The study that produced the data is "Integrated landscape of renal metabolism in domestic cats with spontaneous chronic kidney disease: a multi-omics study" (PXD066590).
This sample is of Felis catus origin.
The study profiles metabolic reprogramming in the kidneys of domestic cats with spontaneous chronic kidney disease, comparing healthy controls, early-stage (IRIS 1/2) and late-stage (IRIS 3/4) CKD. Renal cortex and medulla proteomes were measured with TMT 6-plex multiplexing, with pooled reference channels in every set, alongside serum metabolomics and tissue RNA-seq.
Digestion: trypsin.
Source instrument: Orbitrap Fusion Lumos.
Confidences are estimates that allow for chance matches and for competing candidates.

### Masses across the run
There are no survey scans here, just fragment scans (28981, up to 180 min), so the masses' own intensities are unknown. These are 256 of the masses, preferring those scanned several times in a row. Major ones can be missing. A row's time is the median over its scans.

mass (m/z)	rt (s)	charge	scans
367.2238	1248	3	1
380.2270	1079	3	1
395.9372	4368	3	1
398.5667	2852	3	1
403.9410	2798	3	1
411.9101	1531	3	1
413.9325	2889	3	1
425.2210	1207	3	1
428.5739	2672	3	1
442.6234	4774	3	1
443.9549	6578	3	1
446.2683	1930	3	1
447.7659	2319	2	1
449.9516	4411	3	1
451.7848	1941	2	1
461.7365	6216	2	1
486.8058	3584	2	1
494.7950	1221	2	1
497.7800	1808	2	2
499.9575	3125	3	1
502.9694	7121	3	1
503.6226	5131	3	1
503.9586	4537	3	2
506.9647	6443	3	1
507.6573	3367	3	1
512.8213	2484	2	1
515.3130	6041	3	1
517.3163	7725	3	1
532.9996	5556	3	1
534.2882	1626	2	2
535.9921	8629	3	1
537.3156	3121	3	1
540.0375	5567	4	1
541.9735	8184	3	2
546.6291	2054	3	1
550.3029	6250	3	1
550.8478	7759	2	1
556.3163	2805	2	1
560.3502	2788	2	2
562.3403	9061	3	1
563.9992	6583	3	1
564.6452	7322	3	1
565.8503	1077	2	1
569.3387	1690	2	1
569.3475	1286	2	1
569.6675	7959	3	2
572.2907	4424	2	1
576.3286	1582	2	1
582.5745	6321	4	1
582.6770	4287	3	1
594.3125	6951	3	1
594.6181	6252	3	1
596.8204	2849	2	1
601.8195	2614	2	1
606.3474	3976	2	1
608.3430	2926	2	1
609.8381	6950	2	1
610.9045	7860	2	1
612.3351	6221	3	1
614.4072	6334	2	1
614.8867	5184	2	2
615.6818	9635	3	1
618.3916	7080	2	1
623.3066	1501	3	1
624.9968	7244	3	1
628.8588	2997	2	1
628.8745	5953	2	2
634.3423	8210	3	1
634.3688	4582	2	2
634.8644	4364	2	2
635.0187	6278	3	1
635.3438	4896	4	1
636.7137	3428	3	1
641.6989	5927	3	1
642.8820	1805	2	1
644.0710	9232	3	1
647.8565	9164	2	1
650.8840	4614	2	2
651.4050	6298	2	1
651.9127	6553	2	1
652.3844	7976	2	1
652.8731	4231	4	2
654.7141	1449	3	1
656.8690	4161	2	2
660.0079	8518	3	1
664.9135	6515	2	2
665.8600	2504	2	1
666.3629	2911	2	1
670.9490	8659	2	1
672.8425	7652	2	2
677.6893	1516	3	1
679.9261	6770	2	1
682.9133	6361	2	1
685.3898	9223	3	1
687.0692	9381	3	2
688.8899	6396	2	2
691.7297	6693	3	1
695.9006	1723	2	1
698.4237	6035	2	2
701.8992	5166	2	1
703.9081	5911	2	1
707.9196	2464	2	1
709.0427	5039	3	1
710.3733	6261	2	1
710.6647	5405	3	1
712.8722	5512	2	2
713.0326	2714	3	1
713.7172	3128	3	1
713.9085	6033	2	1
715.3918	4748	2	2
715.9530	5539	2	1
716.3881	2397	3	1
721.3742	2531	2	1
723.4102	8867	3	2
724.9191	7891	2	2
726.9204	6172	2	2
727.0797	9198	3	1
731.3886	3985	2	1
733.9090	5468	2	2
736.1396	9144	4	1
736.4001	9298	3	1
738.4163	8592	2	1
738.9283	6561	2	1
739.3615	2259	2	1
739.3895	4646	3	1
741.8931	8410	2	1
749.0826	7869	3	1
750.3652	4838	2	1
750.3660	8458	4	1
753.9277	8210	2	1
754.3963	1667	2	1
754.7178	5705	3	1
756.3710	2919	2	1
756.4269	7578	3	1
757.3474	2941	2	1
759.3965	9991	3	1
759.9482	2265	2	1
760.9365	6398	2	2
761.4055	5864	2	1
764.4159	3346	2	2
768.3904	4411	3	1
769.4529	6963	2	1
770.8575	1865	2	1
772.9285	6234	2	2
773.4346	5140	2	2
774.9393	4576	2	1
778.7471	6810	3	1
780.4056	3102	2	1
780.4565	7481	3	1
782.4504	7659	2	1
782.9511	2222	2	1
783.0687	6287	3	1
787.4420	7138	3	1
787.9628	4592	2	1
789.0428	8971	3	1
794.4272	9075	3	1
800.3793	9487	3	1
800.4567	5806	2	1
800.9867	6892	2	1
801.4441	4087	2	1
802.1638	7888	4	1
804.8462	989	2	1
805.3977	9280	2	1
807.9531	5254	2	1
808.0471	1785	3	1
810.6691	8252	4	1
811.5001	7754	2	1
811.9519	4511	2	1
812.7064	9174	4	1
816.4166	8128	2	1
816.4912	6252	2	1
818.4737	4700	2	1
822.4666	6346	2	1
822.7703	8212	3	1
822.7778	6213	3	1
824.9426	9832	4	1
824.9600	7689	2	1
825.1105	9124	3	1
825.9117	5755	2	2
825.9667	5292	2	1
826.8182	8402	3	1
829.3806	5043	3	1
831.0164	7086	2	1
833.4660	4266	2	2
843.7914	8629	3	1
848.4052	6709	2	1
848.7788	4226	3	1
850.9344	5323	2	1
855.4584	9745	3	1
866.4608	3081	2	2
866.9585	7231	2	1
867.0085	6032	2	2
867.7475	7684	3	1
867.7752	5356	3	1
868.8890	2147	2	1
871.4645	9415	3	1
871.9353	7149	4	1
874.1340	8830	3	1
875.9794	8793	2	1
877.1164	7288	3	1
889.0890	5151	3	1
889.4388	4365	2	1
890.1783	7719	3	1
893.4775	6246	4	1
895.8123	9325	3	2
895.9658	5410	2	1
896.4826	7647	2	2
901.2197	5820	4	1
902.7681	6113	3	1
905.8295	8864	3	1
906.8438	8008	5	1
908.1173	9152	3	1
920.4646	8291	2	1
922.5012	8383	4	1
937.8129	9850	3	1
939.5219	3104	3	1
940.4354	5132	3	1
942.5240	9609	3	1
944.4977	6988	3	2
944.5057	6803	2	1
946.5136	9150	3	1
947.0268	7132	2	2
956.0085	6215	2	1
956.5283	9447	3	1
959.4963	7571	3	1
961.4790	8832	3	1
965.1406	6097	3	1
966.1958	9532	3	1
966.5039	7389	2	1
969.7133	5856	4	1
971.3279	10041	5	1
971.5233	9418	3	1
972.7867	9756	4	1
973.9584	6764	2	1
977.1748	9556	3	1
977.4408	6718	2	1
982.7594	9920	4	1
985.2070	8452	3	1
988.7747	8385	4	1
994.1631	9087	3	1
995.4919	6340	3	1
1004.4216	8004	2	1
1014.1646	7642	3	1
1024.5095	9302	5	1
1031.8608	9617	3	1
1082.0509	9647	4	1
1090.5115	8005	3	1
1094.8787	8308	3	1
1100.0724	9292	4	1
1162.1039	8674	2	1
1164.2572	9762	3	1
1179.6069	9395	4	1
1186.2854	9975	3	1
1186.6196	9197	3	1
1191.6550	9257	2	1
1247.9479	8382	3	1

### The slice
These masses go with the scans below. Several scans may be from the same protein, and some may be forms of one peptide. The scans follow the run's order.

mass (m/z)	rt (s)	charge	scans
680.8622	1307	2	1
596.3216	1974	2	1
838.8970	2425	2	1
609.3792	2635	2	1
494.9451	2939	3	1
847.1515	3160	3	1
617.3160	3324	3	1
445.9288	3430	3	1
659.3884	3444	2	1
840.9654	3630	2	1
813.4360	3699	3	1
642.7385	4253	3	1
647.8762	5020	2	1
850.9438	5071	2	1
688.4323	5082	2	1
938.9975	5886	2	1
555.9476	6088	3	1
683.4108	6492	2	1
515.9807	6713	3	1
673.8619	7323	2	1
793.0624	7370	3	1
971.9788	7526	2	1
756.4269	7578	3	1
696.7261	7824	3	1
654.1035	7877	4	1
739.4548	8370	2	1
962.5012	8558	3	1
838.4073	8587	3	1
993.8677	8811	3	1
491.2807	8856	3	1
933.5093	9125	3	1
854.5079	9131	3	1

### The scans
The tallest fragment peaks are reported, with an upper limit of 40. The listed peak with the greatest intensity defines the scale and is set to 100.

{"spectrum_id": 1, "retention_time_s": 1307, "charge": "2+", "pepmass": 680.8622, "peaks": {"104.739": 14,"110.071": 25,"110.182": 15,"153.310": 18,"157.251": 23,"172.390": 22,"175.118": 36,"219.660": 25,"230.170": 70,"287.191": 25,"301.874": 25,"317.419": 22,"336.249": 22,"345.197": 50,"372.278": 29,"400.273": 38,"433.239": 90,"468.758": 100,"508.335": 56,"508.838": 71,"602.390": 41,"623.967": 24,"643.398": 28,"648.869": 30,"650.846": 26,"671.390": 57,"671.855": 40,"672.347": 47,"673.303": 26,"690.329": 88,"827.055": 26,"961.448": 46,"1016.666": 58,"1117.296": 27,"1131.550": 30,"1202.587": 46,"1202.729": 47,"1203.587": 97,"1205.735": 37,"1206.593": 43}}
Top hit: [+229.1629]-GLAAEHGAYSR
P(correct): 99%
Source protein: Plasmalemma vesicle associated protein (PLVAP, A0ABI8A7S7)
Labelled peaks: 175.118: y1+, 690.329: y6+, 961.448: y9+, 287.191: b1+, 400.273: b2+, 671.390: b5+, 433.239: b7++, 468.758: b8++, 673.303: y6-NH3+, 372.278: a2+, 643.398: a5+, 671.855: precursor-H2O++, 672.347: precursor-NH3++, 110.071: imm. H, 230.170: intact tag

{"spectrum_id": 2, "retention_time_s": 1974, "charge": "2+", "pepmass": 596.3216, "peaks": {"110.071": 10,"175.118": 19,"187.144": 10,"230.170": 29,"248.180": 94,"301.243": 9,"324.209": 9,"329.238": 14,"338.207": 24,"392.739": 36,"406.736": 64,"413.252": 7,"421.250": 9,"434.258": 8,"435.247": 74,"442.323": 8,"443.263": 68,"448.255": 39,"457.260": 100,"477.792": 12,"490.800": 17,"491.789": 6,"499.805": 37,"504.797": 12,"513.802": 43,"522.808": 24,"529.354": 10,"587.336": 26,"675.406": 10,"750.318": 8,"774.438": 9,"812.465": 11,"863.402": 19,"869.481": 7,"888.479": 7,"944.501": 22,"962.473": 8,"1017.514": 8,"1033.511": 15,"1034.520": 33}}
Top hit: [+229.1629]-VISMNNER
P(correct): 90%
Source protein: Plasmalemma vesicle associated protein (PLVAP, A0ABI8A7S7)
Labelled peaks: 175.118: y1+, 750.318: y6+, 863.402: y7+, 329.238: b1+, 442.323: b2+, 529.354: b3+, 774.438: b5+, 888.479: b6+, 1017.514: b7+, 301.243: a1+, 230.170: intact tag

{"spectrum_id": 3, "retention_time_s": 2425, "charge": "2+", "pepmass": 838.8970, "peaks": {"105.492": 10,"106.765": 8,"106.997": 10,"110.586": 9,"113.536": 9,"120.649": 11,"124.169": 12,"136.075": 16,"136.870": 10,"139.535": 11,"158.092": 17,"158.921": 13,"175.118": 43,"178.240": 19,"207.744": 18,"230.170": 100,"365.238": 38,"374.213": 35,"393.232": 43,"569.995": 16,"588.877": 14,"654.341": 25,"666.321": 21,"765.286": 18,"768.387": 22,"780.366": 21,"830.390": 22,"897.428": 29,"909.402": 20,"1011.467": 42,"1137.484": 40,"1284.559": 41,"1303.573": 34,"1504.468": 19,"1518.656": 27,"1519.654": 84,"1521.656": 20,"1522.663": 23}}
Top hit: [+229.1629]-YFNNENYEAQR
P(correct): 99%
Source protein: Iron-sulfur clusters transporter ABCB7, mitochondrial (ABCB7, A0ABI7VSJ8)
Labelled peaks: 175.118: y1+, 374.213: y3+, 666.321: y5+, 780.366: y6+, 909.402: y7+, 1137.484: y9+, 1284.559: y10+, 393.232: b1+, 654.341: b3+, 768.387: b4+, 897.428: b5+, 1011.467: b6+, 1303.573: b8+, 158.092: y1-NH3+, 365.238: a1+, 136.075: imm. Y, 230.170: intact tag

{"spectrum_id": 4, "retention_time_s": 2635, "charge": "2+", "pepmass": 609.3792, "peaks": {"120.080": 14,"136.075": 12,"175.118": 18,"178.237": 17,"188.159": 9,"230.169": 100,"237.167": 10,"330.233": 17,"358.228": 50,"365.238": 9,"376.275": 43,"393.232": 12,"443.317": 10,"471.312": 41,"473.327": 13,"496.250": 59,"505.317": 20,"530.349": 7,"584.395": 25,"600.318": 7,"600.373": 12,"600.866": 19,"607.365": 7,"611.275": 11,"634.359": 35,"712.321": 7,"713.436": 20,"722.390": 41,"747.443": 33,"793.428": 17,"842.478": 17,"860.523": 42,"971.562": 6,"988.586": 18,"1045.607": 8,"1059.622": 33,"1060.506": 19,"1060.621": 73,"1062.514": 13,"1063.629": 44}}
Top hit: [+229.1629]-AGLLEEK[+229.1629]
P(correct): 95%
Source protein: Coiled-coil domain-containing protein 170-like (A0ABI8A3E0)
Labelled peaks: 376.275: y1+, 505.317: y2+, 634.359: y3+, 747.443: y4+, 860.523: y5+, 358.228: b2+, 471.312: b3+, 584.395: b4+, 713.436: b5+, 842.478: b6+, 330.233: a2+, 443.317: a3+, 600.373: precursor-H2O++, 600.866: precursor-NH3++, 230.169: intact tag

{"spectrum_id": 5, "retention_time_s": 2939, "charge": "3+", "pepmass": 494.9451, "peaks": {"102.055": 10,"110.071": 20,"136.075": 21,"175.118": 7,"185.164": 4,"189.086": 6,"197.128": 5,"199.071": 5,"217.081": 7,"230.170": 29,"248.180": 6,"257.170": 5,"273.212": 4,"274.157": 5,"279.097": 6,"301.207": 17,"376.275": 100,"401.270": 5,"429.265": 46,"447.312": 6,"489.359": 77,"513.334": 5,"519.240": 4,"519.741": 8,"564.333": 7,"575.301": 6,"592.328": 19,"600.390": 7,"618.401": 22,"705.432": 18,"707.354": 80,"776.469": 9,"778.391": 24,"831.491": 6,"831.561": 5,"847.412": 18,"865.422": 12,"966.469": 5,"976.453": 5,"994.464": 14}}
Top hit: [+229.1629]-AQYDASELK[+229.1629]
P(correct): 99%
Source protein: Annexin (ANXA2, A0ABI8A2I2)
Labelled peaks: 376.275: y1+, 489.359: y2+, 618.401: y3+, 705.432: y4+, 776.469: y5+, 301.207: b1+, 429.265: b2+, 592.328: b3+, 707.354: b4+, 778.391: b5+, 865.422: b6+, 994.464: b7+, 600.390: y3-H2O+, 575.301: b3-NH3+, 847.412: b6-H2O+, 976.453: b7-H2O+, 273.212: a1+, 401.270: a2+, 564.333: a3+, 966.469: a7+, 189.086: internal-SE-CO, 199.071: internal-SE-H2O, 217.081: internal-SE, 279.097: internal-YD, 102.055: imm. E, 136.075: imm. Y, 230.170: intact tag

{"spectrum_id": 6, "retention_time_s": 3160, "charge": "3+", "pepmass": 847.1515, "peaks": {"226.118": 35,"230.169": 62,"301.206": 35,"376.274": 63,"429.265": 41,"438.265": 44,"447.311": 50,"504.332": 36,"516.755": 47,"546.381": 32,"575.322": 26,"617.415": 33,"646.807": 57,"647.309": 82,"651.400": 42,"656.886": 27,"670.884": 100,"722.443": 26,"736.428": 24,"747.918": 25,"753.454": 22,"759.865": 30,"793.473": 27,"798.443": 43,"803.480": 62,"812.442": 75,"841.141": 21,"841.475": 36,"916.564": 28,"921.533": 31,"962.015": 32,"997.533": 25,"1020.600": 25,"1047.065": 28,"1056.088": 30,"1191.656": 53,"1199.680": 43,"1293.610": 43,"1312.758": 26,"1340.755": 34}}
Top hit: [+229.1629]-AQPARPPPPAQPGEIGEAVAK[+229.1629]
P(correct): 99%
Source protein: Sorbin and SH3 domain containing 2 (SORBS2, A0ABI7X4B2)
Labelled peaks: 376.274: y1+, 447.311: y2+, 546.381: y3+, 617.415: y4+, 803.480: y6+, 916.564: y7+, 1199.680: y10+, 1056.088: y19++, 301.206: b1+, 429.265: b2+, 753.454: b5+, 1340.755: b11+, 670.884: b11++, 747.918: b13++, 812.442: b14++, 962.015: b17++, 997.533: b18++, 1047.065: b19++, 736.428: b5-NH3+, 1312.758: a11+, 841.141: precursor-H2O+++, 841.475: precursor-NH3+++, 226.118: internal-QP, 230.169: intact tag

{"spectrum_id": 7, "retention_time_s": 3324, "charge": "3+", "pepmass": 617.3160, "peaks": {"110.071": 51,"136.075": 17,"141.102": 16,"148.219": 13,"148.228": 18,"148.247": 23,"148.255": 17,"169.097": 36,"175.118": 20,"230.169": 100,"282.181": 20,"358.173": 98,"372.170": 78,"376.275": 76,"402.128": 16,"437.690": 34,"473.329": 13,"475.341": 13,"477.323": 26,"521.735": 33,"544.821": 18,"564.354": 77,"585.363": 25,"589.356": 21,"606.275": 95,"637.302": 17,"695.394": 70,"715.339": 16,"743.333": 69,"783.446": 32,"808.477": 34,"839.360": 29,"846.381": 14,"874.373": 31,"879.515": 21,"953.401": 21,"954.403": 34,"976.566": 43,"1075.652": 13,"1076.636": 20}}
Top hit: [+229.1629]-TC[+57.0215]DHMPALMSTK[+229.1629]
P(correct): 99%
Source protein: Plasmalemma vesicle associated protein (PLVAP, A0ABI8A7S7)
Labelled peaks: 376.275: y1+, 477.323: y2+, 564.354: y3+, 695.394: y4+, 808.477: y5+, 879.515: y6+, 976.566: y7+, 606.275: b3+, 743.333: b4+, 372.170: b4++, 874.373: b5+, 437.690: b5++, 521.735: b7++, 715.339: a4+, 846.381: a5+, 141.102: internal-PA-CO, 169.097: internal-PA, 282.181: internal-PAL, 110.071: imm. H, 230.169: intact tag

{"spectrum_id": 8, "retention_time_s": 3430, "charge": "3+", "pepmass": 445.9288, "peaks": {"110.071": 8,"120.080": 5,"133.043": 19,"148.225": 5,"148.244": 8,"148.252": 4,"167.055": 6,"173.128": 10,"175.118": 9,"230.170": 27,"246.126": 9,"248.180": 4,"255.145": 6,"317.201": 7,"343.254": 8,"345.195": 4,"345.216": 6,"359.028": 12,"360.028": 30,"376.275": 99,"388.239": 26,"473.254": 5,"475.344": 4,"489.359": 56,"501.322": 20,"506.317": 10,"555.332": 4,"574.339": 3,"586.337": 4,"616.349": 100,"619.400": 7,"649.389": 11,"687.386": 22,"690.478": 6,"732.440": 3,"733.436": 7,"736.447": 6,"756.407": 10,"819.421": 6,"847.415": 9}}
Top hit: [+229.1629]-SALDAC[+57.0215]IK[+229.1629]
P(correct): 99%
Source protein: Plasmalemma vesicle associated protein (PLVAP, A0ABI8A7S7)
Labelled peaks: 376.275: y1+, 489.359: y2+, 649.389: y3+, 317.201: b1+, 388.239: b2+, 501.322: b3+, 616.349: b4+, 687.386: b5+, 847.415: b6+, 819.421: a6+, 133.043: imm. C(cam), 230.170: intact tag

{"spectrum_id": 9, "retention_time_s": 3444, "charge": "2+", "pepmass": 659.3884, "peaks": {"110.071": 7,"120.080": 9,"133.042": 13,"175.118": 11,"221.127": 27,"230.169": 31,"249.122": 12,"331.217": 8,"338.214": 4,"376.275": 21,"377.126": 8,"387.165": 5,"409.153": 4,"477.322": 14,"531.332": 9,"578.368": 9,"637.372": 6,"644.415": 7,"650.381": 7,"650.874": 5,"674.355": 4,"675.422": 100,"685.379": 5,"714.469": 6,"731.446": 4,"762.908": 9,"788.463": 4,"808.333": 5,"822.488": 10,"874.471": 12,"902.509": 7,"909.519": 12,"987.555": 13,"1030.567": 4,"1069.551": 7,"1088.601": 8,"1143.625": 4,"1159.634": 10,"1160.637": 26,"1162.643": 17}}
Top hit: [+229.1629]-TLSLSGNQLR
P(correct): 99%
Source protein: Leucine rich repeat containing 57 (LRRC57, A0ABI7XS16)
Labelled peaks: 175.118: y1+, 674.355: y6+, 874.471: y8+, 987.555: y9+, 331.217: b1+, 531.332: b3+, 644.415: b4+, 731.446: b5+, 788.463: b6+, 902.509: b7+, 1030.567: b8+, 650.381: precursor-H2O++, 650.874: precursor-NH3++, 230.169: intact tag

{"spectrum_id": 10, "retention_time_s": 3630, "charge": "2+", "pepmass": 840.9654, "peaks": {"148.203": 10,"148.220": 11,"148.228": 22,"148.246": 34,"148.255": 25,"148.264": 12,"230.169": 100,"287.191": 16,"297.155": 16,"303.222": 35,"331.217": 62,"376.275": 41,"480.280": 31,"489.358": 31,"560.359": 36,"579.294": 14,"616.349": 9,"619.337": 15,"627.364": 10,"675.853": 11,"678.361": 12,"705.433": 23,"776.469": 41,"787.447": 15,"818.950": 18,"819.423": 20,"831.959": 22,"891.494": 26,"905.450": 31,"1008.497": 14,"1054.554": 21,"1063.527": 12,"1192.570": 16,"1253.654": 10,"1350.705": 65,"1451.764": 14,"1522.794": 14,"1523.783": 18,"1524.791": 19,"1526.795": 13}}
Compared with scan 5, the neutral mass is about 198.10 Da heavier. Shared peaks include that scan's y1+, y2+, y4+ and y5+. Moved by the same mass: scan 5's b2+ to 627.364 (b4+ here), b4+ to 905.450 (b6+ here), b6+ to 1063.527 (b8+ here), b7+ to 1192.570 (b9+ here).
Top hit: [+229.1629]-TPAQYDASELK[+229.1629]
P(correct): 99%
Source protein: Annexin (ANXA2, A0ABI8A2I2)
Labelled peaks: 376.275: y1+, 489.358: y2+, 705.433: y4+, 776.469: y5+, 891.494: y6+, 1054.554: y7+, 1253.654: y9+, 1350.705: y10+, 675.853: y10++, 331.217: b1+, 627.364: b4+, 905.450: b6+, 1063.527: b8+, 1192.570: b9+, 303.222: a1+, 831.959: precursor-H2O++, 297.155: internal-PAQ, 230.169: intact tag

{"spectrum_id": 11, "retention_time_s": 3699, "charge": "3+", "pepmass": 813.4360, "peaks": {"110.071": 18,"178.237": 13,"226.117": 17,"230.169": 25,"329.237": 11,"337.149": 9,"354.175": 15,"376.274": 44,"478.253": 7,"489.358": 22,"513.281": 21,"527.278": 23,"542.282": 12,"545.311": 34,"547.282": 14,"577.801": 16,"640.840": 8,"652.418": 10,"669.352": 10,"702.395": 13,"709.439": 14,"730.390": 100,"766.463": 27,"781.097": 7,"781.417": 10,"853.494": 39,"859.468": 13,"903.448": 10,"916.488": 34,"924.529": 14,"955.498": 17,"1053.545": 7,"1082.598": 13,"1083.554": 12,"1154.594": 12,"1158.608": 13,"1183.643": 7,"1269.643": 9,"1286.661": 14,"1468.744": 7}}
Top hit: [+229.1629]-VQVSSEGHVQGVVLQDGSEVR
P(correct): 90%
Source protein: Pyridine nucleotide-disulfide oxidoreductase domain-containing protein 2 (PYROXD2, A0ABI7YAR8)
Labelled peaks: 547.282: y5+, 903.448: y8+, 1158.608: y11+, 1286.661: y12+, 329.237: b1+, 859.468: b6+, 916.488: b7+, 1053.545: b8+, 527.278: b8++, 640.840: b10++, 669.352: b11++, 1269.643: y12-NH3+, 110.071: imm. H, 230.169: intact tag

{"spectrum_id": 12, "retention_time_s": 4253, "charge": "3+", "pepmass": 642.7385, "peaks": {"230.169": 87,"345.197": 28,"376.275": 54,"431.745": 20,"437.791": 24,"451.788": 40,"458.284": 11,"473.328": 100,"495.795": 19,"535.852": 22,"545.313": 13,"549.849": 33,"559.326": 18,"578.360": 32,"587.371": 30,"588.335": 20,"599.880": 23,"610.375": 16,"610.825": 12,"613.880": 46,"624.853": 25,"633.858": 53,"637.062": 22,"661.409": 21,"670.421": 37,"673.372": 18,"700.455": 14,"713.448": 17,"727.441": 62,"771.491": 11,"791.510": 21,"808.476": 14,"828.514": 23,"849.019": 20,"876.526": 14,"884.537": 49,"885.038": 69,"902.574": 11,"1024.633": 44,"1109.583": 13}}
Top hit: [+229.1629]-DLSK[+229.1629]PVGALNPK[+229.1629]
P(correct): 99%
Source protein: LPS responsive beige-like anchor protein (LRBA, A0ABI7YHW0)
Labelled peaks: 376.275: y1+, 473.328: y2+, 587.371: y3+, 700.455: y4+, 771.491: y5+, 828.514: y6+, 1024.633: y8+, 791.510: y11++, 345.197: b1+, 458.284: b2+, 545.313: b3+, 902.574: b4+, 451.788: b4++, 549.849: b6++, 578.360: b7++, 613.880: b8++, 670.421: b9++, 727.441: b10++, 661.409: b9-H2O++, 637.062: precursor-NH3+++, 230.169: intact tag

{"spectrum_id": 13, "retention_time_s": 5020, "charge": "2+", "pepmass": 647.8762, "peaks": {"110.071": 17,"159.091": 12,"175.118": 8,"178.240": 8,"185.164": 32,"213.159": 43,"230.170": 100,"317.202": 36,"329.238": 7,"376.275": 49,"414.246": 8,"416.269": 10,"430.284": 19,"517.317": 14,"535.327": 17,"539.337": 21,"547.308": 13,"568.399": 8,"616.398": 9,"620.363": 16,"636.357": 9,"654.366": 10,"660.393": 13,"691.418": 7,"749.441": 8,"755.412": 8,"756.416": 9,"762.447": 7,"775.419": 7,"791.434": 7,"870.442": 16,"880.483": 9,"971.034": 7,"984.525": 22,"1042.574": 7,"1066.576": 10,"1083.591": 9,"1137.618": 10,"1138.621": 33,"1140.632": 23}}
Top hit: VLVLDTDYK[+229.1629]
P(correct): 99%
Source protein: Beta-lactoglobulin (LGB, P02754, Bos taurus), a common contaminant
Labelled peaks: 376.275: y1+, 539.337: y2+, 654.366: y3+, 755.412: y4+, 870.442: y5+, 213.159: b2+, 756.416: b7+, 636.357: y3-H2O+, 185.164: a2+, 230.170: intact tag

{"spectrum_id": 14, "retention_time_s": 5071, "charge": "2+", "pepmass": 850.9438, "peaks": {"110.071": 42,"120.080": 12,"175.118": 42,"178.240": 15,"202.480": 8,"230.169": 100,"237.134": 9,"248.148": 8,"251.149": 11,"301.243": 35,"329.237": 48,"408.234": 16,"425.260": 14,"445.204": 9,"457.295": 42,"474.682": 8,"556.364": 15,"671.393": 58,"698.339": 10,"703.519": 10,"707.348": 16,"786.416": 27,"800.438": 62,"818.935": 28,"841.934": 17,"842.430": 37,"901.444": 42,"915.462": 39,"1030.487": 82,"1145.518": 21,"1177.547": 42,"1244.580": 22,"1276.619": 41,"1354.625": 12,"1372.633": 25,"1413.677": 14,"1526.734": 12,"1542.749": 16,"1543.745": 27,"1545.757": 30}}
Top hit: [+229.1629]-VQVDDDEFVHIR
P(correct): 99%
Source protein: Cystatin domain-containing protein (CSTB, A0ABI7XP06)
Labelled peaks: 175.118: y1+, 425.260: y3+, 800.438: y6+, 915.462: y7+, 1145.518: y9+, 1244.580: y10+, 1372.633: y11+, 329.237: b1+, 457.295: b2+, 556.364: b3+, 671.393: b4+, 786.416: b5+, 901.444: b6+, 1030.487: b7+, 1177.547: b8+, 1276.619: b9+, 1413.677: b10+, 707.348: b10++, 408.234: y3-NH3+, 1354.625: y11-H2O+, 698.339: b10-H2O++, 301.243: a1+, 841.934: precursor-H2O++, 842.430: precursor-NH3++, 237.134: internal-VH, 251.149: internal-HI, 110.071: imm. H, 120.080: imm. F, 230.169: intact tag

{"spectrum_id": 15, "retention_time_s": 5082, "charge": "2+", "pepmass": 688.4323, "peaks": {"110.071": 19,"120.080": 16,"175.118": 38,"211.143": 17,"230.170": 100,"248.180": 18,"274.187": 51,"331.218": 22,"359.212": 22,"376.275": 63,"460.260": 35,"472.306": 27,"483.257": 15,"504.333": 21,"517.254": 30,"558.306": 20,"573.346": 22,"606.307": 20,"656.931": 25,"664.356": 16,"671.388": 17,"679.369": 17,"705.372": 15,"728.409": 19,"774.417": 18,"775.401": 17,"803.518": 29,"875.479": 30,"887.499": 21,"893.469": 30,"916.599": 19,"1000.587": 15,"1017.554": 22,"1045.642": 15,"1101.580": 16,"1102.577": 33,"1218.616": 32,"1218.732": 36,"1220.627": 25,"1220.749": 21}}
Top hit: [+229.1629]-TEIGSGILK[+229.1629]
P(correct): 99%
Source protein: Transmembrane protein 51 (TMEM51, A0ABI8AN69)
Labelled peaks: 376.275: y1+, 803.518: y6+, 916.599: y7+, 1045.642: y8+, 331.218: b1+, 460.260: b2+, 573.346: b3+, 774.417: b6+, 887.499: b7+, 1000.587: b8+, 230.170: intact tag

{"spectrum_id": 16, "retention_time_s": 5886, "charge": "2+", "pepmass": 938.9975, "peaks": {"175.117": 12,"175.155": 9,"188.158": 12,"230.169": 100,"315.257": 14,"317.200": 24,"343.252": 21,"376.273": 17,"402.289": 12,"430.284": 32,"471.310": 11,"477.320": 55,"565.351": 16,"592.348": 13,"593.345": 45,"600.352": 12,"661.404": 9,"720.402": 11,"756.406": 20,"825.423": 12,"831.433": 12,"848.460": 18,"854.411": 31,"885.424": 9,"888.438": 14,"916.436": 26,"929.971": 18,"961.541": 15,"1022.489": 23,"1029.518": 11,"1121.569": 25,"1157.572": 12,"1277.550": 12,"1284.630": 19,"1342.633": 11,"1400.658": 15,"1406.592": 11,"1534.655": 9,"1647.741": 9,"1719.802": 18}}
Top hit: [+229.1629]-SLYYC[+57.0215]IQQDTK[+229.1629]
P(correct): 99%
Source protein: Annexin (ANXA2, A0ABI8A2I2)
Labelled peaks: 376.273: y1+, 477.320: y2+, 592.348: y3+, 720.402: y4+, 848.460: y5+, 961.541: y6+, 1121.569: y7+, 1284.630: y8+, 317.200: b1+, 430.284: b2+, 593.345: b3+, 756.406: b4+, 916.436: b5+, 1029.518: b6+, 1157.572: b7+, 1400.658: b9+, 831.433: y5-NH3+, 402.289: a2+, 565.351: a3+, 888.438: a5+, 230.169: intact tag

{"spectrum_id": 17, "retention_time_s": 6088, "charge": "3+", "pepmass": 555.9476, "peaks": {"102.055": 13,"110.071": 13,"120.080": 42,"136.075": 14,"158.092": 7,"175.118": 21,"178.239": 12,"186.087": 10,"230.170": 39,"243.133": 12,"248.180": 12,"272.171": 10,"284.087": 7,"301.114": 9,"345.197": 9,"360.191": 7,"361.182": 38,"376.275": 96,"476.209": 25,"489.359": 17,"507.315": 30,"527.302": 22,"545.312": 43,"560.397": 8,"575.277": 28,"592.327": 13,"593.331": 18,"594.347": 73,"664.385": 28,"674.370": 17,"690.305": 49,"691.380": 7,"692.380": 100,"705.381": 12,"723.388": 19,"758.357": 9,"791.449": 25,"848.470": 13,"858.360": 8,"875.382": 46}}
Top hit: [+229.1629]-DLSFVGQDVDGER
P(correct): 99%
Source protein: CTP synthase (CTPS2, A0ABI7W2S4)
Labelled peaks: 175.118: y1+, 361.182: y3+, 476.209: y4+, 575.277: y5+, 690.305: y6+, 875.382: y8+, 345.197: b1+, 545.312: b3+, 692.380: b4+, 791.449: b5+, 848.470: b6+, 158.092: y1-NH3+, 858.360: y8-NH3+, 527.302: b3-H2O+, 674.370: b4-H2O+, 664.385: a4+, 186.087: internal-GQ, 301.114: internal-GQD, 102.055: imm. E, 120.080: imm. F, 230.170: intact tag

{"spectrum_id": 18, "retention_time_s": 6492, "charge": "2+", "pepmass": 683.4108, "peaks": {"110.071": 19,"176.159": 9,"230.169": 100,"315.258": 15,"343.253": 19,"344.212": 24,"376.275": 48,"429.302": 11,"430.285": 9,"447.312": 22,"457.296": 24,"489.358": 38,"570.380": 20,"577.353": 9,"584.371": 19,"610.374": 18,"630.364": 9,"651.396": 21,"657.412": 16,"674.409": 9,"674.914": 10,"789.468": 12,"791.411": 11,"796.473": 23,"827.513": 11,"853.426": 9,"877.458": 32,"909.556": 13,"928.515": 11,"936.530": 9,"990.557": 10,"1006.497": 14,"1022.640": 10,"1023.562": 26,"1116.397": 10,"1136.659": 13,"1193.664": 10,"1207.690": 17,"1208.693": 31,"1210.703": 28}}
Top hit: [+229.1629]-ISFGAGDLK[+229.1629]
P(correct): 99%
Source protein: Dipeptidyl peptidase 7 (DPP7, A0ABI7YSY0)
Labelled peaks: 376.275: y1+, 489.358: y2+, 789.468: y6+, 936.530: y7+, 1023.562: y8+, 343.253: b1+, 430.285: b2+, 577.353: b3+, 877.458: b7+, 315.258: a1+, 674.409: precursor-H2O++, 230.169: intact tag, 674.914: precursor-H2O++ M+1

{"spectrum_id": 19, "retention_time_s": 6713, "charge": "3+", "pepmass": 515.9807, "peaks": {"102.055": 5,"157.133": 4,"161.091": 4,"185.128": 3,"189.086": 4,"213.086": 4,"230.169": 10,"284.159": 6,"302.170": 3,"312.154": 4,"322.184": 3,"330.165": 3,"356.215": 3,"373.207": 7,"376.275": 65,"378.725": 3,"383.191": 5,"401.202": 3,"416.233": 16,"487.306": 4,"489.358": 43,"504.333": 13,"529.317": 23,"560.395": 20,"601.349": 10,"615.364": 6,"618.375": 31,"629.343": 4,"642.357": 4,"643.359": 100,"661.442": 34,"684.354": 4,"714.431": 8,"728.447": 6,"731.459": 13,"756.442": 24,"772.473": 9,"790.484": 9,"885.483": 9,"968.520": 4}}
Top hit: [+229.1629]-DALNIETAIK[+229.1629]
P(correct): 99%
Source protein: Annexin (ANXA2, A0ABI8A2I2)
Labelled peaks: 376.275: y1+, 489.358: y2+, 560.395: y3+, 661.442: y4+, 790.484: y5+, 416.233: b2+, 529.317: b3+, 643.359: b4+, 756.442: b5+, 885.483: b6+, 772.473: y5-H2O+, 968.520: b7-H2O+, 615.364: a4+, 728.447: a5+, 157.133: internal-AL-CO, 185.128: internal-AL, 102.055: imm. E, 230.169: intact tag

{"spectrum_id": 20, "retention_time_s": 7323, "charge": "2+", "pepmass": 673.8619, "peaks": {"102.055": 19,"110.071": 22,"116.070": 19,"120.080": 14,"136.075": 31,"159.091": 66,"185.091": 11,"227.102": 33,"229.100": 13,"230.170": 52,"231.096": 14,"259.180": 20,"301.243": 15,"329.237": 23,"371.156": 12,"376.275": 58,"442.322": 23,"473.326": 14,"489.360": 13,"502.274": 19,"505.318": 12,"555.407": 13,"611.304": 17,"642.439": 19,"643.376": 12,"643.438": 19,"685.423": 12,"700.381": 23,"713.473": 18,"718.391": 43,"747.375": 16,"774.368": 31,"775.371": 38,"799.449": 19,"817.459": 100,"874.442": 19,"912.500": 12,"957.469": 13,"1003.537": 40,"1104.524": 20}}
Top hit: [+229.1629]-VTNSSVWVEP
P(correct): 99%
Source protein: F-box protein 2 (FBXO2, A0ABI8ALC5)
Labelled peaks: 116.070: y1+, 329.237: b1+, 718.391: b5+, 817.459: b6+, 1003.537: b7+, 227.102: y2-H2O+, 700.381: b5-H2O+, 799.449: b6-H2O+, 301.243: a1+, 102.055: imm. E, 159.091: imm. W, 230.170: intact tag

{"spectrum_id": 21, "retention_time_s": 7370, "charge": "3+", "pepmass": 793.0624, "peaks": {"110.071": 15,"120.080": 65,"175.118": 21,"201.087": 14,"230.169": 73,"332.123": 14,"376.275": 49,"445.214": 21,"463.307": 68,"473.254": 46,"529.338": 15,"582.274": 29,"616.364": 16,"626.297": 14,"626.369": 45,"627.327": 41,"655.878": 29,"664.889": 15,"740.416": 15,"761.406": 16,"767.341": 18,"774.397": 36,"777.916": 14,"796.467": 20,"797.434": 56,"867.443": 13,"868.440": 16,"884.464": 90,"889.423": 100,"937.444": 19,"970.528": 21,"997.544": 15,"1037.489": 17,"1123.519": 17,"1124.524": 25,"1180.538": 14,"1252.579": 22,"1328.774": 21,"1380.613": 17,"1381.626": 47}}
Top hit: [+229.1629]-ENPGFDFSGAEISGNYSK[+229.1629]
P(correct): 99%
Source protein: CS domain-containing protein (NUDCD2, A0ABI7WWW7)
Labelled peaks: 376.275: y1+, 463.307: y2+, 626.369: y3+, 740.416: y4+, 797.434: y5+, 884.464: y6+, 997.544: y7+, 473.254: b2+, 627.327: b4+, 774.397: b5+, 889.423: b6+, 1123.519: b8+, 1180.538: b9+, 1380.613: b11+, 867.443: y6-NH3+, 201.087: internal-AE, 120.080: imm. F, 230.169: intact tag

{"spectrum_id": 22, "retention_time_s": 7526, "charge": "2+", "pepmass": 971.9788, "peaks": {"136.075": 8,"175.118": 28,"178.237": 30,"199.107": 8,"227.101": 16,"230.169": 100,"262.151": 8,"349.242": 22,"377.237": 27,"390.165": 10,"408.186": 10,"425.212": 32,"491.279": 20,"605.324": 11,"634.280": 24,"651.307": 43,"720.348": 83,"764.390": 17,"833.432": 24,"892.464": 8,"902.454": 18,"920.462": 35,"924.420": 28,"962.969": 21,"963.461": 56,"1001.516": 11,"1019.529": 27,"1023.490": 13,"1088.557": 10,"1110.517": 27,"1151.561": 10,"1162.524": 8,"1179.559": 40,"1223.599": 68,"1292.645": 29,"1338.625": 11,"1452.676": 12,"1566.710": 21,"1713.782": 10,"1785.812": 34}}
Top hit: [+229.1629]-FNNDLSVC[+57.0215]LPEYSR
P(correct): 99%
Source protein: Kynurenine 3-monooxygenase (KMO, A0ABI7WF44)
Labelled peaks: 175.118: y1+, 262.151: y2+, 425.212: y3+, 651.307: y5+, 764.390: y6+, 924.420: y7+, 1023.490: y8+, 1110.517: y9+, 1223.599: y10+, 1338.625: y11+, 1452.676: y12+, 1566.710: y13+, 377.237: b1+, 491.279: b2+, 605.324: b3+, 720.348: b4+, 833.432: b5+, 920.462: b6+, 1019.529: b7+, 1179.559: b8+, 1292.645: b9+, 408.186: y3-NH3+, 634.280: y5-NH3+, 902.454: b6-H2O+, 1001.516: b7-H2O+, 1162.524: b8-NH3+, 349.242: a1+, 892.464: a6+, 1151.561: a8+, 962.969: precursor-H2O++, 963.461: precursor-NH3++, 199.107: internal-PE-CO, 227.101: internal-PE, 390.165: internal-PEY, 136.075: imm. Y, 230.169: intact tag

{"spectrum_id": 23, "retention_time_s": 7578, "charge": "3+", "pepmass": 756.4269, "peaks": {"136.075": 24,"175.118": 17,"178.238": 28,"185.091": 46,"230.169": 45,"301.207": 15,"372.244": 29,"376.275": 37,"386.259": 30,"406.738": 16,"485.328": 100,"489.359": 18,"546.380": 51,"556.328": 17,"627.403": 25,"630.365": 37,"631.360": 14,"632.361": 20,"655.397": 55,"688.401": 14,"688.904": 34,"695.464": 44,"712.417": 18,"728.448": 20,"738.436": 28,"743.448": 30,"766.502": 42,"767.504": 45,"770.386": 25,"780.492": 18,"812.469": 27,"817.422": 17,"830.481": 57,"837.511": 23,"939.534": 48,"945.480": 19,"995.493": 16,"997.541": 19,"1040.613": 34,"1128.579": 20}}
Top hit: [+229.1629]-GETLLSPLVMC[+57.0215]GPHGLK[+229.1629]
P(correct): 99%
Source protein: Tight junction protein 1 (TJP1, A0ABI7WLL3)
Labelled peaks: 376.275: y1+, 489.359: y2+, 546.380: y3+, 780.492: y5+, 837.511: y6+, 997.541: y7+, 1128.579: y8+, 630.365: b4+, 743.448: b5+, 830.481: b6+, 1040.613: b8+, 812.469: b6-H2O+, 230.169: intact tag
Likely interfering peptide: [+229.1629]-QSSVADQVGLLPQQLQAVR, 3+, precursor 756.10. Ions: 175.118: y1+, 631.360: b4+, 817.422: b6+, 939.534: y8+, 945.480: b7+

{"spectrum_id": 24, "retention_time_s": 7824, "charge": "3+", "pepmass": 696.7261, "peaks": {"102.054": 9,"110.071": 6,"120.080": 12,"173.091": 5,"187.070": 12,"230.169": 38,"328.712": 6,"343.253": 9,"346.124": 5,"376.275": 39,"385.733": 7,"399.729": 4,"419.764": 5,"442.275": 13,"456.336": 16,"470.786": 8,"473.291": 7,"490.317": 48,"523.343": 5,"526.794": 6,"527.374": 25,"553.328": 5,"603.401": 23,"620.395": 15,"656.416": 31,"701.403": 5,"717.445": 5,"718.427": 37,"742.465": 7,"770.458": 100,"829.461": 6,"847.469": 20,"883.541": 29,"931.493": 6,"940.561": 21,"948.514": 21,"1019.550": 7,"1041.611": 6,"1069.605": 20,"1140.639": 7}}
Top hit: [+229.1629]-ILAENLGEATEDLNK[+229.1629]
P(correct): 99%
Source protein: Vacuolar protein sorting 13 homolog C (VPS13C, A0ABI7ZRU8)
Labelled peaks: 376.275: y1+, 490.317: y2+, 603.401: y3+, 718.427: y4+, 847.469: y5+, 948.514: y6+, 1019.550: y7+, 343.253: b1+, 456.336: b2+, 527.374: b3+, 656.416: b4+, 770.458: b5+, 883.541: b6+, 940.561: b7+, 1069.605: b8+, 1140.639: b9+, 473.291: y2-NH3+, 701.403: y4-NH3+, 829.461: y5-H2O+, 931.493: y6-NH3+, 742.465: a5+, 1041.611: a8+, 173.091: internal-AT, 187.070: internal-GE, 346.124: internal-TED, 102.054: imm. E, 230.169: intact tag

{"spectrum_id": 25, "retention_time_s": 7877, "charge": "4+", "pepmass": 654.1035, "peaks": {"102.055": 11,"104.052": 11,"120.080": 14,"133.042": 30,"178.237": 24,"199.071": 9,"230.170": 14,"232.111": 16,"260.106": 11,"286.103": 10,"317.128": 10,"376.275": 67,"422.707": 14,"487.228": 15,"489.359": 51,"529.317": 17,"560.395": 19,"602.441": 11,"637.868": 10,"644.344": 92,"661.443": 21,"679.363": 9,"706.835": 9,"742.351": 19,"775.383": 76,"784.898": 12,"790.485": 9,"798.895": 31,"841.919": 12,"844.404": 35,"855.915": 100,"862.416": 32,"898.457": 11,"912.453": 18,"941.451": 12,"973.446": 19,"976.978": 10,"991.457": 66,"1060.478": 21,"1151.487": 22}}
Compared with scan 19, the neutral mass is about 1067.46 Da heavier. The peaks in common include that scan's y1+, y2+, y3+, y4+ and y5+.
Top hit: [+229.1629]-AYTNFDAERDALNIETAIK[+229.1629]
P(correct): 99%
Source protein: Annexin (ANXA2, A0ABI8A2I2)
Labelled peaks: 376.275: y1+, 489.359: y2+, 560.395: y3+, 661.443: y4+, 790.485: y5+, 679.363: b4+, 941.451: b6+, 706.835: b10++, 742.351: b11++, 798.895: b12++, 855.915: b13++, 912.453: b14++, 976.978: b15++, 102.055: imm. E, 120.080: imm. F, 230.170: intact tag

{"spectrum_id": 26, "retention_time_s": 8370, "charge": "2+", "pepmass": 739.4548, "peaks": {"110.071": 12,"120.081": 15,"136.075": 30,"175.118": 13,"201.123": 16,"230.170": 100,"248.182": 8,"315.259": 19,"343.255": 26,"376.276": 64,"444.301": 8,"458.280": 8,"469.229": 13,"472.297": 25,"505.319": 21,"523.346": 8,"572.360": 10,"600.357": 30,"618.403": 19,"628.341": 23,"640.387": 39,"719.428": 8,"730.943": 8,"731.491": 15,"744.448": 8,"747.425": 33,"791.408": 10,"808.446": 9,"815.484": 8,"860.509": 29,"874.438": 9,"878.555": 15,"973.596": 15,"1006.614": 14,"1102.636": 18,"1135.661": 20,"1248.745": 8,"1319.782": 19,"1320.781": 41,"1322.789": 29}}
Top hit: [+229.1629]-IEQFLLEK[+229.1629]
P(correct): 99%
Source protein: Myosin VIIB (MYO7B, A0ABI7YG53)
Labelled peaks: 376.276: y1+, 505.319: y2+, 618.403: y3+, 731.491: y4+, 878.555: y5+, 1006.614: y6+, 1135.661: y7+, 343.255: b1+, 472.297: b2+, 600.357: b3+, 747.425: b4+, 860.509: b5+, 973.596: b6+, 1102.636: b7+, 315.259: a1+, 444.301: a2+, 572.360: a3+, 719.428: a4+, 730.943: precursor-NH3++, 120.081: imm. F, 230.170: intact tag

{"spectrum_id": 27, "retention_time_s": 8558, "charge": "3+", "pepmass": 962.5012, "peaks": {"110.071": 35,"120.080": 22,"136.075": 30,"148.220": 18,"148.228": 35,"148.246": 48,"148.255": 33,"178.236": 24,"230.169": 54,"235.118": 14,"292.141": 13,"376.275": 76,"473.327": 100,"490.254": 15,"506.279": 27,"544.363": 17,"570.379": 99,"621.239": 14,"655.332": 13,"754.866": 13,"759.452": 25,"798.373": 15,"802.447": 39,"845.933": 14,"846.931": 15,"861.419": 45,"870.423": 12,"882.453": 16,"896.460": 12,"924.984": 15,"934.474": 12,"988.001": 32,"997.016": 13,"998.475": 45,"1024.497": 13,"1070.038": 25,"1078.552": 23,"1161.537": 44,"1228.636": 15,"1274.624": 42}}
Top hit: [+229.1629]-FDYSQQYIPHGYMELTIPPK[+229.1629]
P(correct): 90%
Source protein: Kynurenine 3-monooxygenase (KMO, A0ABI7WF44)
Labelled peaks: 376.275: y1+, 473.327: y2+, 570.379: y3+, 655.332: b3+, 870.423: b5+, 998.475: b6+, 1161.537: b7+, 1274.624: b8+, 754.866: b10++, 235.118: internal-PH, 292.141: internal-PHG, 110.071: imm. H, 120.080: imm. F, 136.075: imm. Y, 230.169: intact tag

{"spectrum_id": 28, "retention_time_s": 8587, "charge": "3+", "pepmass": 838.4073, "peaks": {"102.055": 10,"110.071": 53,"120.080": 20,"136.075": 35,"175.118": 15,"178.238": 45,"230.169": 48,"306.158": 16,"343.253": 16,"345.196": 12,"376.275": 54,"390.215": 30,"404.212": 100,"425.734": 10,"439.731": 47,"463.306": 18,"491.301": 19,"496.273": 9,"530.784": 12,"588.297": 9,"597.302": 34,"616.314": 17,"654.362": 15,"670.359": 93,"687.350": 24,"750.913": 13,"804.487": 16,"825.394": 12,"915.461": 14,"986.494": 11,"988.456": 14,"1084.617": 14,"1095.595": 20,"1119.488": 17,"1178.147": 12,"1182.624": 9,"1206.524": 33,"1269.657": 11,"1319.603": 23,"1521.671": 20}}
Top hit: [+229.1629]-IPDDHAISDLSMYNYIEMR picked at isotope +1
P(correct): 99%
Source protein: Kynurenine 3-monooxygenase (KMO, A0ABI7WF44)
Labelled peaks: 175.118: y1+, 306.158: y2+, 825.394: y6+, 988.456: y7+, 1119.488: y8+, 1206.524: y9+, 1319.603: y10+, 1521.671: y12+, 343.253: b1+, 670.359: b4+, 404.212: b5++, 439.731: b6++, 496.273: b7++, 597.302: b9++, 530.784: b8-H2O++, 588.297: b9-H2O++, 102.055: imm. E, 110.071: imm. H, 136.075: imm. Y, 230.169: intact tag

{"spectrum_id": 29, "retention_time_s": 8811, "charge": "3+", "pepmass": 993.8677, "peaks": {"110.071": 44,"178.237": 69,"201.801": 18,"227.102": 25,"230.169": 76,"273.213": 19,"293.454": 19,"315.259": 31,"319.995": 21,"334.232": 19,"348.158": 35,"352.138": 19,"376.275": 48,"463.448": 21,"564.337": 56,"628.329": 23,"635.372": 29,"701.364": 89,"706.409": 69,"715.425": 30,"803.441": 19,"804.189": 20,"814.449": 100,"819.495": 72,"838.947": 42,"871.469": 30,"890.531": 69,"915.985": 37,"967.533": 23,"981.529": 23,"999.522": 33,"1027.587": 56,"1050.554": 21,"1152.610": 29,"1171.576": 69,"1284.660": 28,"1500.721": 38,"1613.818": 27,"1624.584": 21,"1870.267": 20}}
Top hit: [+229.1629]-INEDIGQGDLSELPELHALAAGMK[+229.1629]
P(correct): 99%
Source protein: Acyl-coenzyme A oxidase (ACOX1, A0ABI8AGI4)
Labelled peaks: 376.275: y1+, 564.337: y3+, 635.372: y4+, 706.409: y5+, 819.495: y6+, 890.531: y7+, 1027.587: y8+, 701.364: b4+, 814.449: b5+, 871.469: b6+, 999.522: b7+, 1171.576: b9+, 1284.660: b10+, 1500.721: b12+, 1613.818: b13+, 315.259: a1+, 227.102: internal-PE, 110.071: imm. H, 230.169: intact tag

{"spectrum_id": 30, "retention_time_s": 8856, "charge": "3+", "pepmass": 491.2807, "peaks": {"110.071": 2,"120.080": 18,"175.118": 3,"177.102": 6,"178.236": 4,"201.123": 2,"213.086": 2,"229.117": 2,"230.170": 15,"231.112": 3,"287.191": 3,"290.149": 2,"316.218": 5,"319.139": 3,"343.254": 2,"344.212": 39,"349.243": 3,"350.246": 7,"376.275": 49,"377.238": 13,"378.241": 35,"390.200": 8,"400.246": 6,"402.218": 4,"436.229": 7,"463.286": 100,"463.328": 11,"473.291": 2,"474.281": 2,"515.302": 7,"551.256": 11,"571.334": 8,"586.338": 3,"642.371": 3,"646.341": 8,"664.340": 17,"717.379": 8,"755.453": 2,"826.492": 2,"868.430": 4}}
Top hit: [+229.1629]-GDIMAIAPWIR
P(correct): 90%
Source protein: Solute carrier family 23 member 1 (SLC23A1, A0ABI7ZQD3)
Labelled peaks: 175.118: y1+, 474.281: y3+, 571.334: y4+, 642.371: y5+, 755.453: y6+, 826.492: y7+, 287.191: b1+, 402.218: b2+, 515.302: b3+, 646.341: b4+, 717.379: b5+, 230.170: intact tag

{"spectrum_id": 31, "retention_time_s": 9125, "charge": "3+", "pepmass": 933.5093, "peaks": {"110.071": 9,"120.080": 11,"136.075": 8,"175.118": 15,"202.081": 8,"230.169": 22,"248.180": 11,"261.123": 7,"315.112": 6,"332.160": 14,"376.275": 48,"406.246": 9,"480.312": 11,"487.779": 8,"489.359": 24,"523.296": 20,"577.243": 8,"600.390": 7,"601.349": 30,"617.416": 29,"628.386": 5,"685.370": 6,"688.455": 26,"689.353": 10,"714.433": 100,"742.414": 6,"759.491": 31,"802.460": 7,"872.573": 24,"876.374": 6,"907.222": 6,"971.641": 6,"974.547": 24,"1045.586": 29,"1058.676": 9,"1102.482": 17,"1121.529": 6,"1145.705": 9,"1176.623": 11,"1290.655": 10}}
Top hit: [+229.1629]-AQTALPYAMNSEFSSVLAAQLK[+229.1629]
P(correct): 99%
Source protein: Vesicle-associated membrane protein 7 (VAMP7, A0ABI7VRH0)
Labelled peaks: 376.275: y1+, 489.359: y2+, 617.416: y3+, 688.455: y4+, 759.491: y5+, 872.573: y6+, 971.641: y7+, 1058.676: y8+, 1145.705: y9+, 601.349: b4+, 714.433: b5+, 974.547: b7+, 1045.586: b8+, 1176.623: b9+, 600.390: y3-NH3+, 202.081: internal-NS, 261.123: internal-PY, 332.160: internal-PYA, 577.243: internal-PYAMN, 120.080: imm. F, 136.075: imm. Y, 230.169: intact tag

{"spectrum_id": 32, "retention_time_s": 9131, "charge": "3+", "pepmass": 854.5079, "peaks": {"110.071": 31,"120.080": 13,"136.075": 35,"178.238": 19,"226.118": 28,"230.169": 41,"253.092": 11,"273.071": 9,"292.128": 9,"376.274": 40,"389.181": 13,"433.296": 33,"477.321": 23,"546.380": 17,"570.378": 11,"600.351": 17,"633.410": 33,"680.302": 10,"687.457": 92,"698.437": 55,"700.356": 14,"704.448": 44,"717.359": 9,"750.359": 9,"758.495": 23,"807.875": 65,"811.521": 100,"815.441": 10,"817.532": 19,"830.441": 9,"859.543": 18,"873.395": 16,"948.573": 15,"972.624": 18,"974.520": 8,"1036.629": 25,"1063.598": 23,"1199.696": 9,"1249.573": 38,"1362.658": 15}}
Top hit: [+229.1629]-VLGAQLPQYYQVLTAPITK[+229.1629]
P(correct): 99%
Source protein: Pyridine nucleotide-disulfide oxidoreductase domain-containing protein 2 (PYROXD2, A0ABI7YAR8)
Labelled peaks: 376.274: y1+, 477.321: y2+, 687.457: y4+, 758.495: y5+, 859.543: y6+, 972.624: y7+, 570.378: b4+, 698.437: b5+, 811.521: b6+, 1036.629: b8+, 1199.696: b9+, 226.118: internal-PQ, 292.128: internal-QY, 389.181: internal-PQY, 680.302: internal-PQYYQ, 136.075: imm. Y, 230.169: intact tag

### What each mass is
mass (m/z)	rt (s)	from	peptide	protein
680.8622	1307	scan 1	[+229.1629]-GLAAEHGAYSR	PLVAP
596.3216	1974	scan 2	[+229.1629]-VISMNNER	PLVAP
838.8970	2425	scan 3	[+229.1629]-YFNNENYEAQR	ABCB7
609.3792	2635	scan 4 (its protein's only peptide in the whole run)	[+229.1629]-AGLLEEK[+229.1629]	Coiled-coil domain-containing protein 170-like (A0ABI8A3E0) (rests on one peptide)
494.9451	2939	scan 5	[+229.1629]-AQYDASELK[+229.1629]	ANXA2
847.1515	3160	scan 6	[+229.1629]-AQPARPPPPAQPGEIGEAVAK[+229.1629]	SORBS2
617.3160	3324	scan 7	[+229.1629]-TC[+57.0215]DHMPALMSTK[+229.1629]	PLVAP
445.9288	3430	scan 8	[+229.1629]-SALDAC[+57.0215]IK[+229.1629]	PLVAP
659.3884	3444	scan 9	[+229.1629]-TLSLSGNQLR	LRRC57
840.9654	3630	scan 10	[+229.1629]-TPAQYDASELK[+229.1629]	ANXA2
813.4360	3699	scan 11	[+229.1629]-VQVSSEGHVQGVVLQDGSEVR	PYROXD2
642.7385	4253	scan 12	[+229.1629]-DLSK[+229.1629]PVGALNPK[+229.1629]	LRBA
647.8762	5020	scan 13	VLVLDTDYK[+229.1629]	LGB of Bos taurus, a contaminant
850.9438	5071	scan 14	[+229.1629]-VQVDDDEFVHIR	CSTB
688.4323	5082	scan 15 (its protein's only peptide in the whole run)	[+229.1629]-TEIGSGILK[+229.1629]	TMEM51 (rests on one peptide)
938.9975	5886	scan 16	[+229.1629]-SLYYC[+57.0215]IQQDTK[+229.1629]	ANXA2
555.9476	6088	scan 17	[+229.1629]-DLSFVGQDVDGER	CTPS2
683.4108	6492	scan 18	[+229.1629]-ISFGAGDLK[+229.1629]	DPP7
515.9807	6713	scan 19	[+229.1629]-DALNIETAIK[+229.1629]	ANXA2
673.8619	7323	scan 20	[+229.1629]-VTNSSVWVEP	FBXO2
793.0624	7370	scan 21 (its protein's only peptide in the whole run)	[+229.1629]-ENPGFDFSGAEISGNYSK[+229.1629]	NUDCD2 (rests on one peptide)
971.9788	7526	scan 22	[+229.1629]-FNNDLSVC[+57.0215]LPEYSR	KMO
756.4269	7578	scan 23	[+229.1629]-GETLLSPLVMC[+57.0215]GPHGLK[+229.1629]	TJP1
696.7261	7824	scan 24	[+229.1629]-ILAENLGEATEDLNK[+229.1629]	VPS13C
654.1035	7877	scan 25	[+229.1629]-AYTNFDAERDALNIETAIK[+229.1629]	ANXA2
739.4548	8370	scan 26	[+229.1629]-IEQFLLEK[+229.1629]	MYO7B
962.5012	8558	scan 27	[+229.1629]-FDYSQQYIPHGYMELTIPPK[+229.1629]	KMO
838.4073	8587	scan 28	[+229.1629]-IPDDHAISDLSMYNYIEMR picked at isotope +1	KMO
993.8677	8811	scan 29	[+229.1629]-INEDIGQGDLSELPELHALAAGMK[+229.1629]	ACOX1
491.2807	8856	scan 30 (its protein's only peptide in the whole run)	[+229.1629]-GDIMAIAPWIR	SLC23A1 (rests on one peptide)
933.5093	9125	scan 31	[+229.1629]-AQTALPYAMNSEFSSVLAAQLK[+229.1629]	VAMP7
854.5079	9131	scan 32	[+229.1629]-VLGAQLPQYYQVLTAPITK[+229.1629]	PYROXD2

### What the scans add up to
- Scans 1, 2, 7 and 8: 4 peptides of Plasmalemma vesicle associated protein (PLVAP, A0ABI8A7S7). These scans cover residues 2-12, 123-130, 270-281 and 383-390 of its 481 residues.
- Scans 5, 10, 16, 19 and 25: 5 peptides of Annexin (ANXA2, A0ABI8A2I2). These scans cover residues 57-75, 133-143 and 342-352 of its 367 residues.
- Scans 11 and 32: 2 peptides of Pyridine nucleotide-disulfide oxidoreductase domain-containing protein 2 (PYROXD2, A0ABI7YAR8). These scans cover residues 211-229 and 314-334 of its 581 residues.
- Scans 22, 27 and 28: 3 peptides of Kynurenine 3-monooxygenase (KMO, A0ABI7WF44). These scans cover residues 183-202, 334-347 and 350-368 of its 477 residues.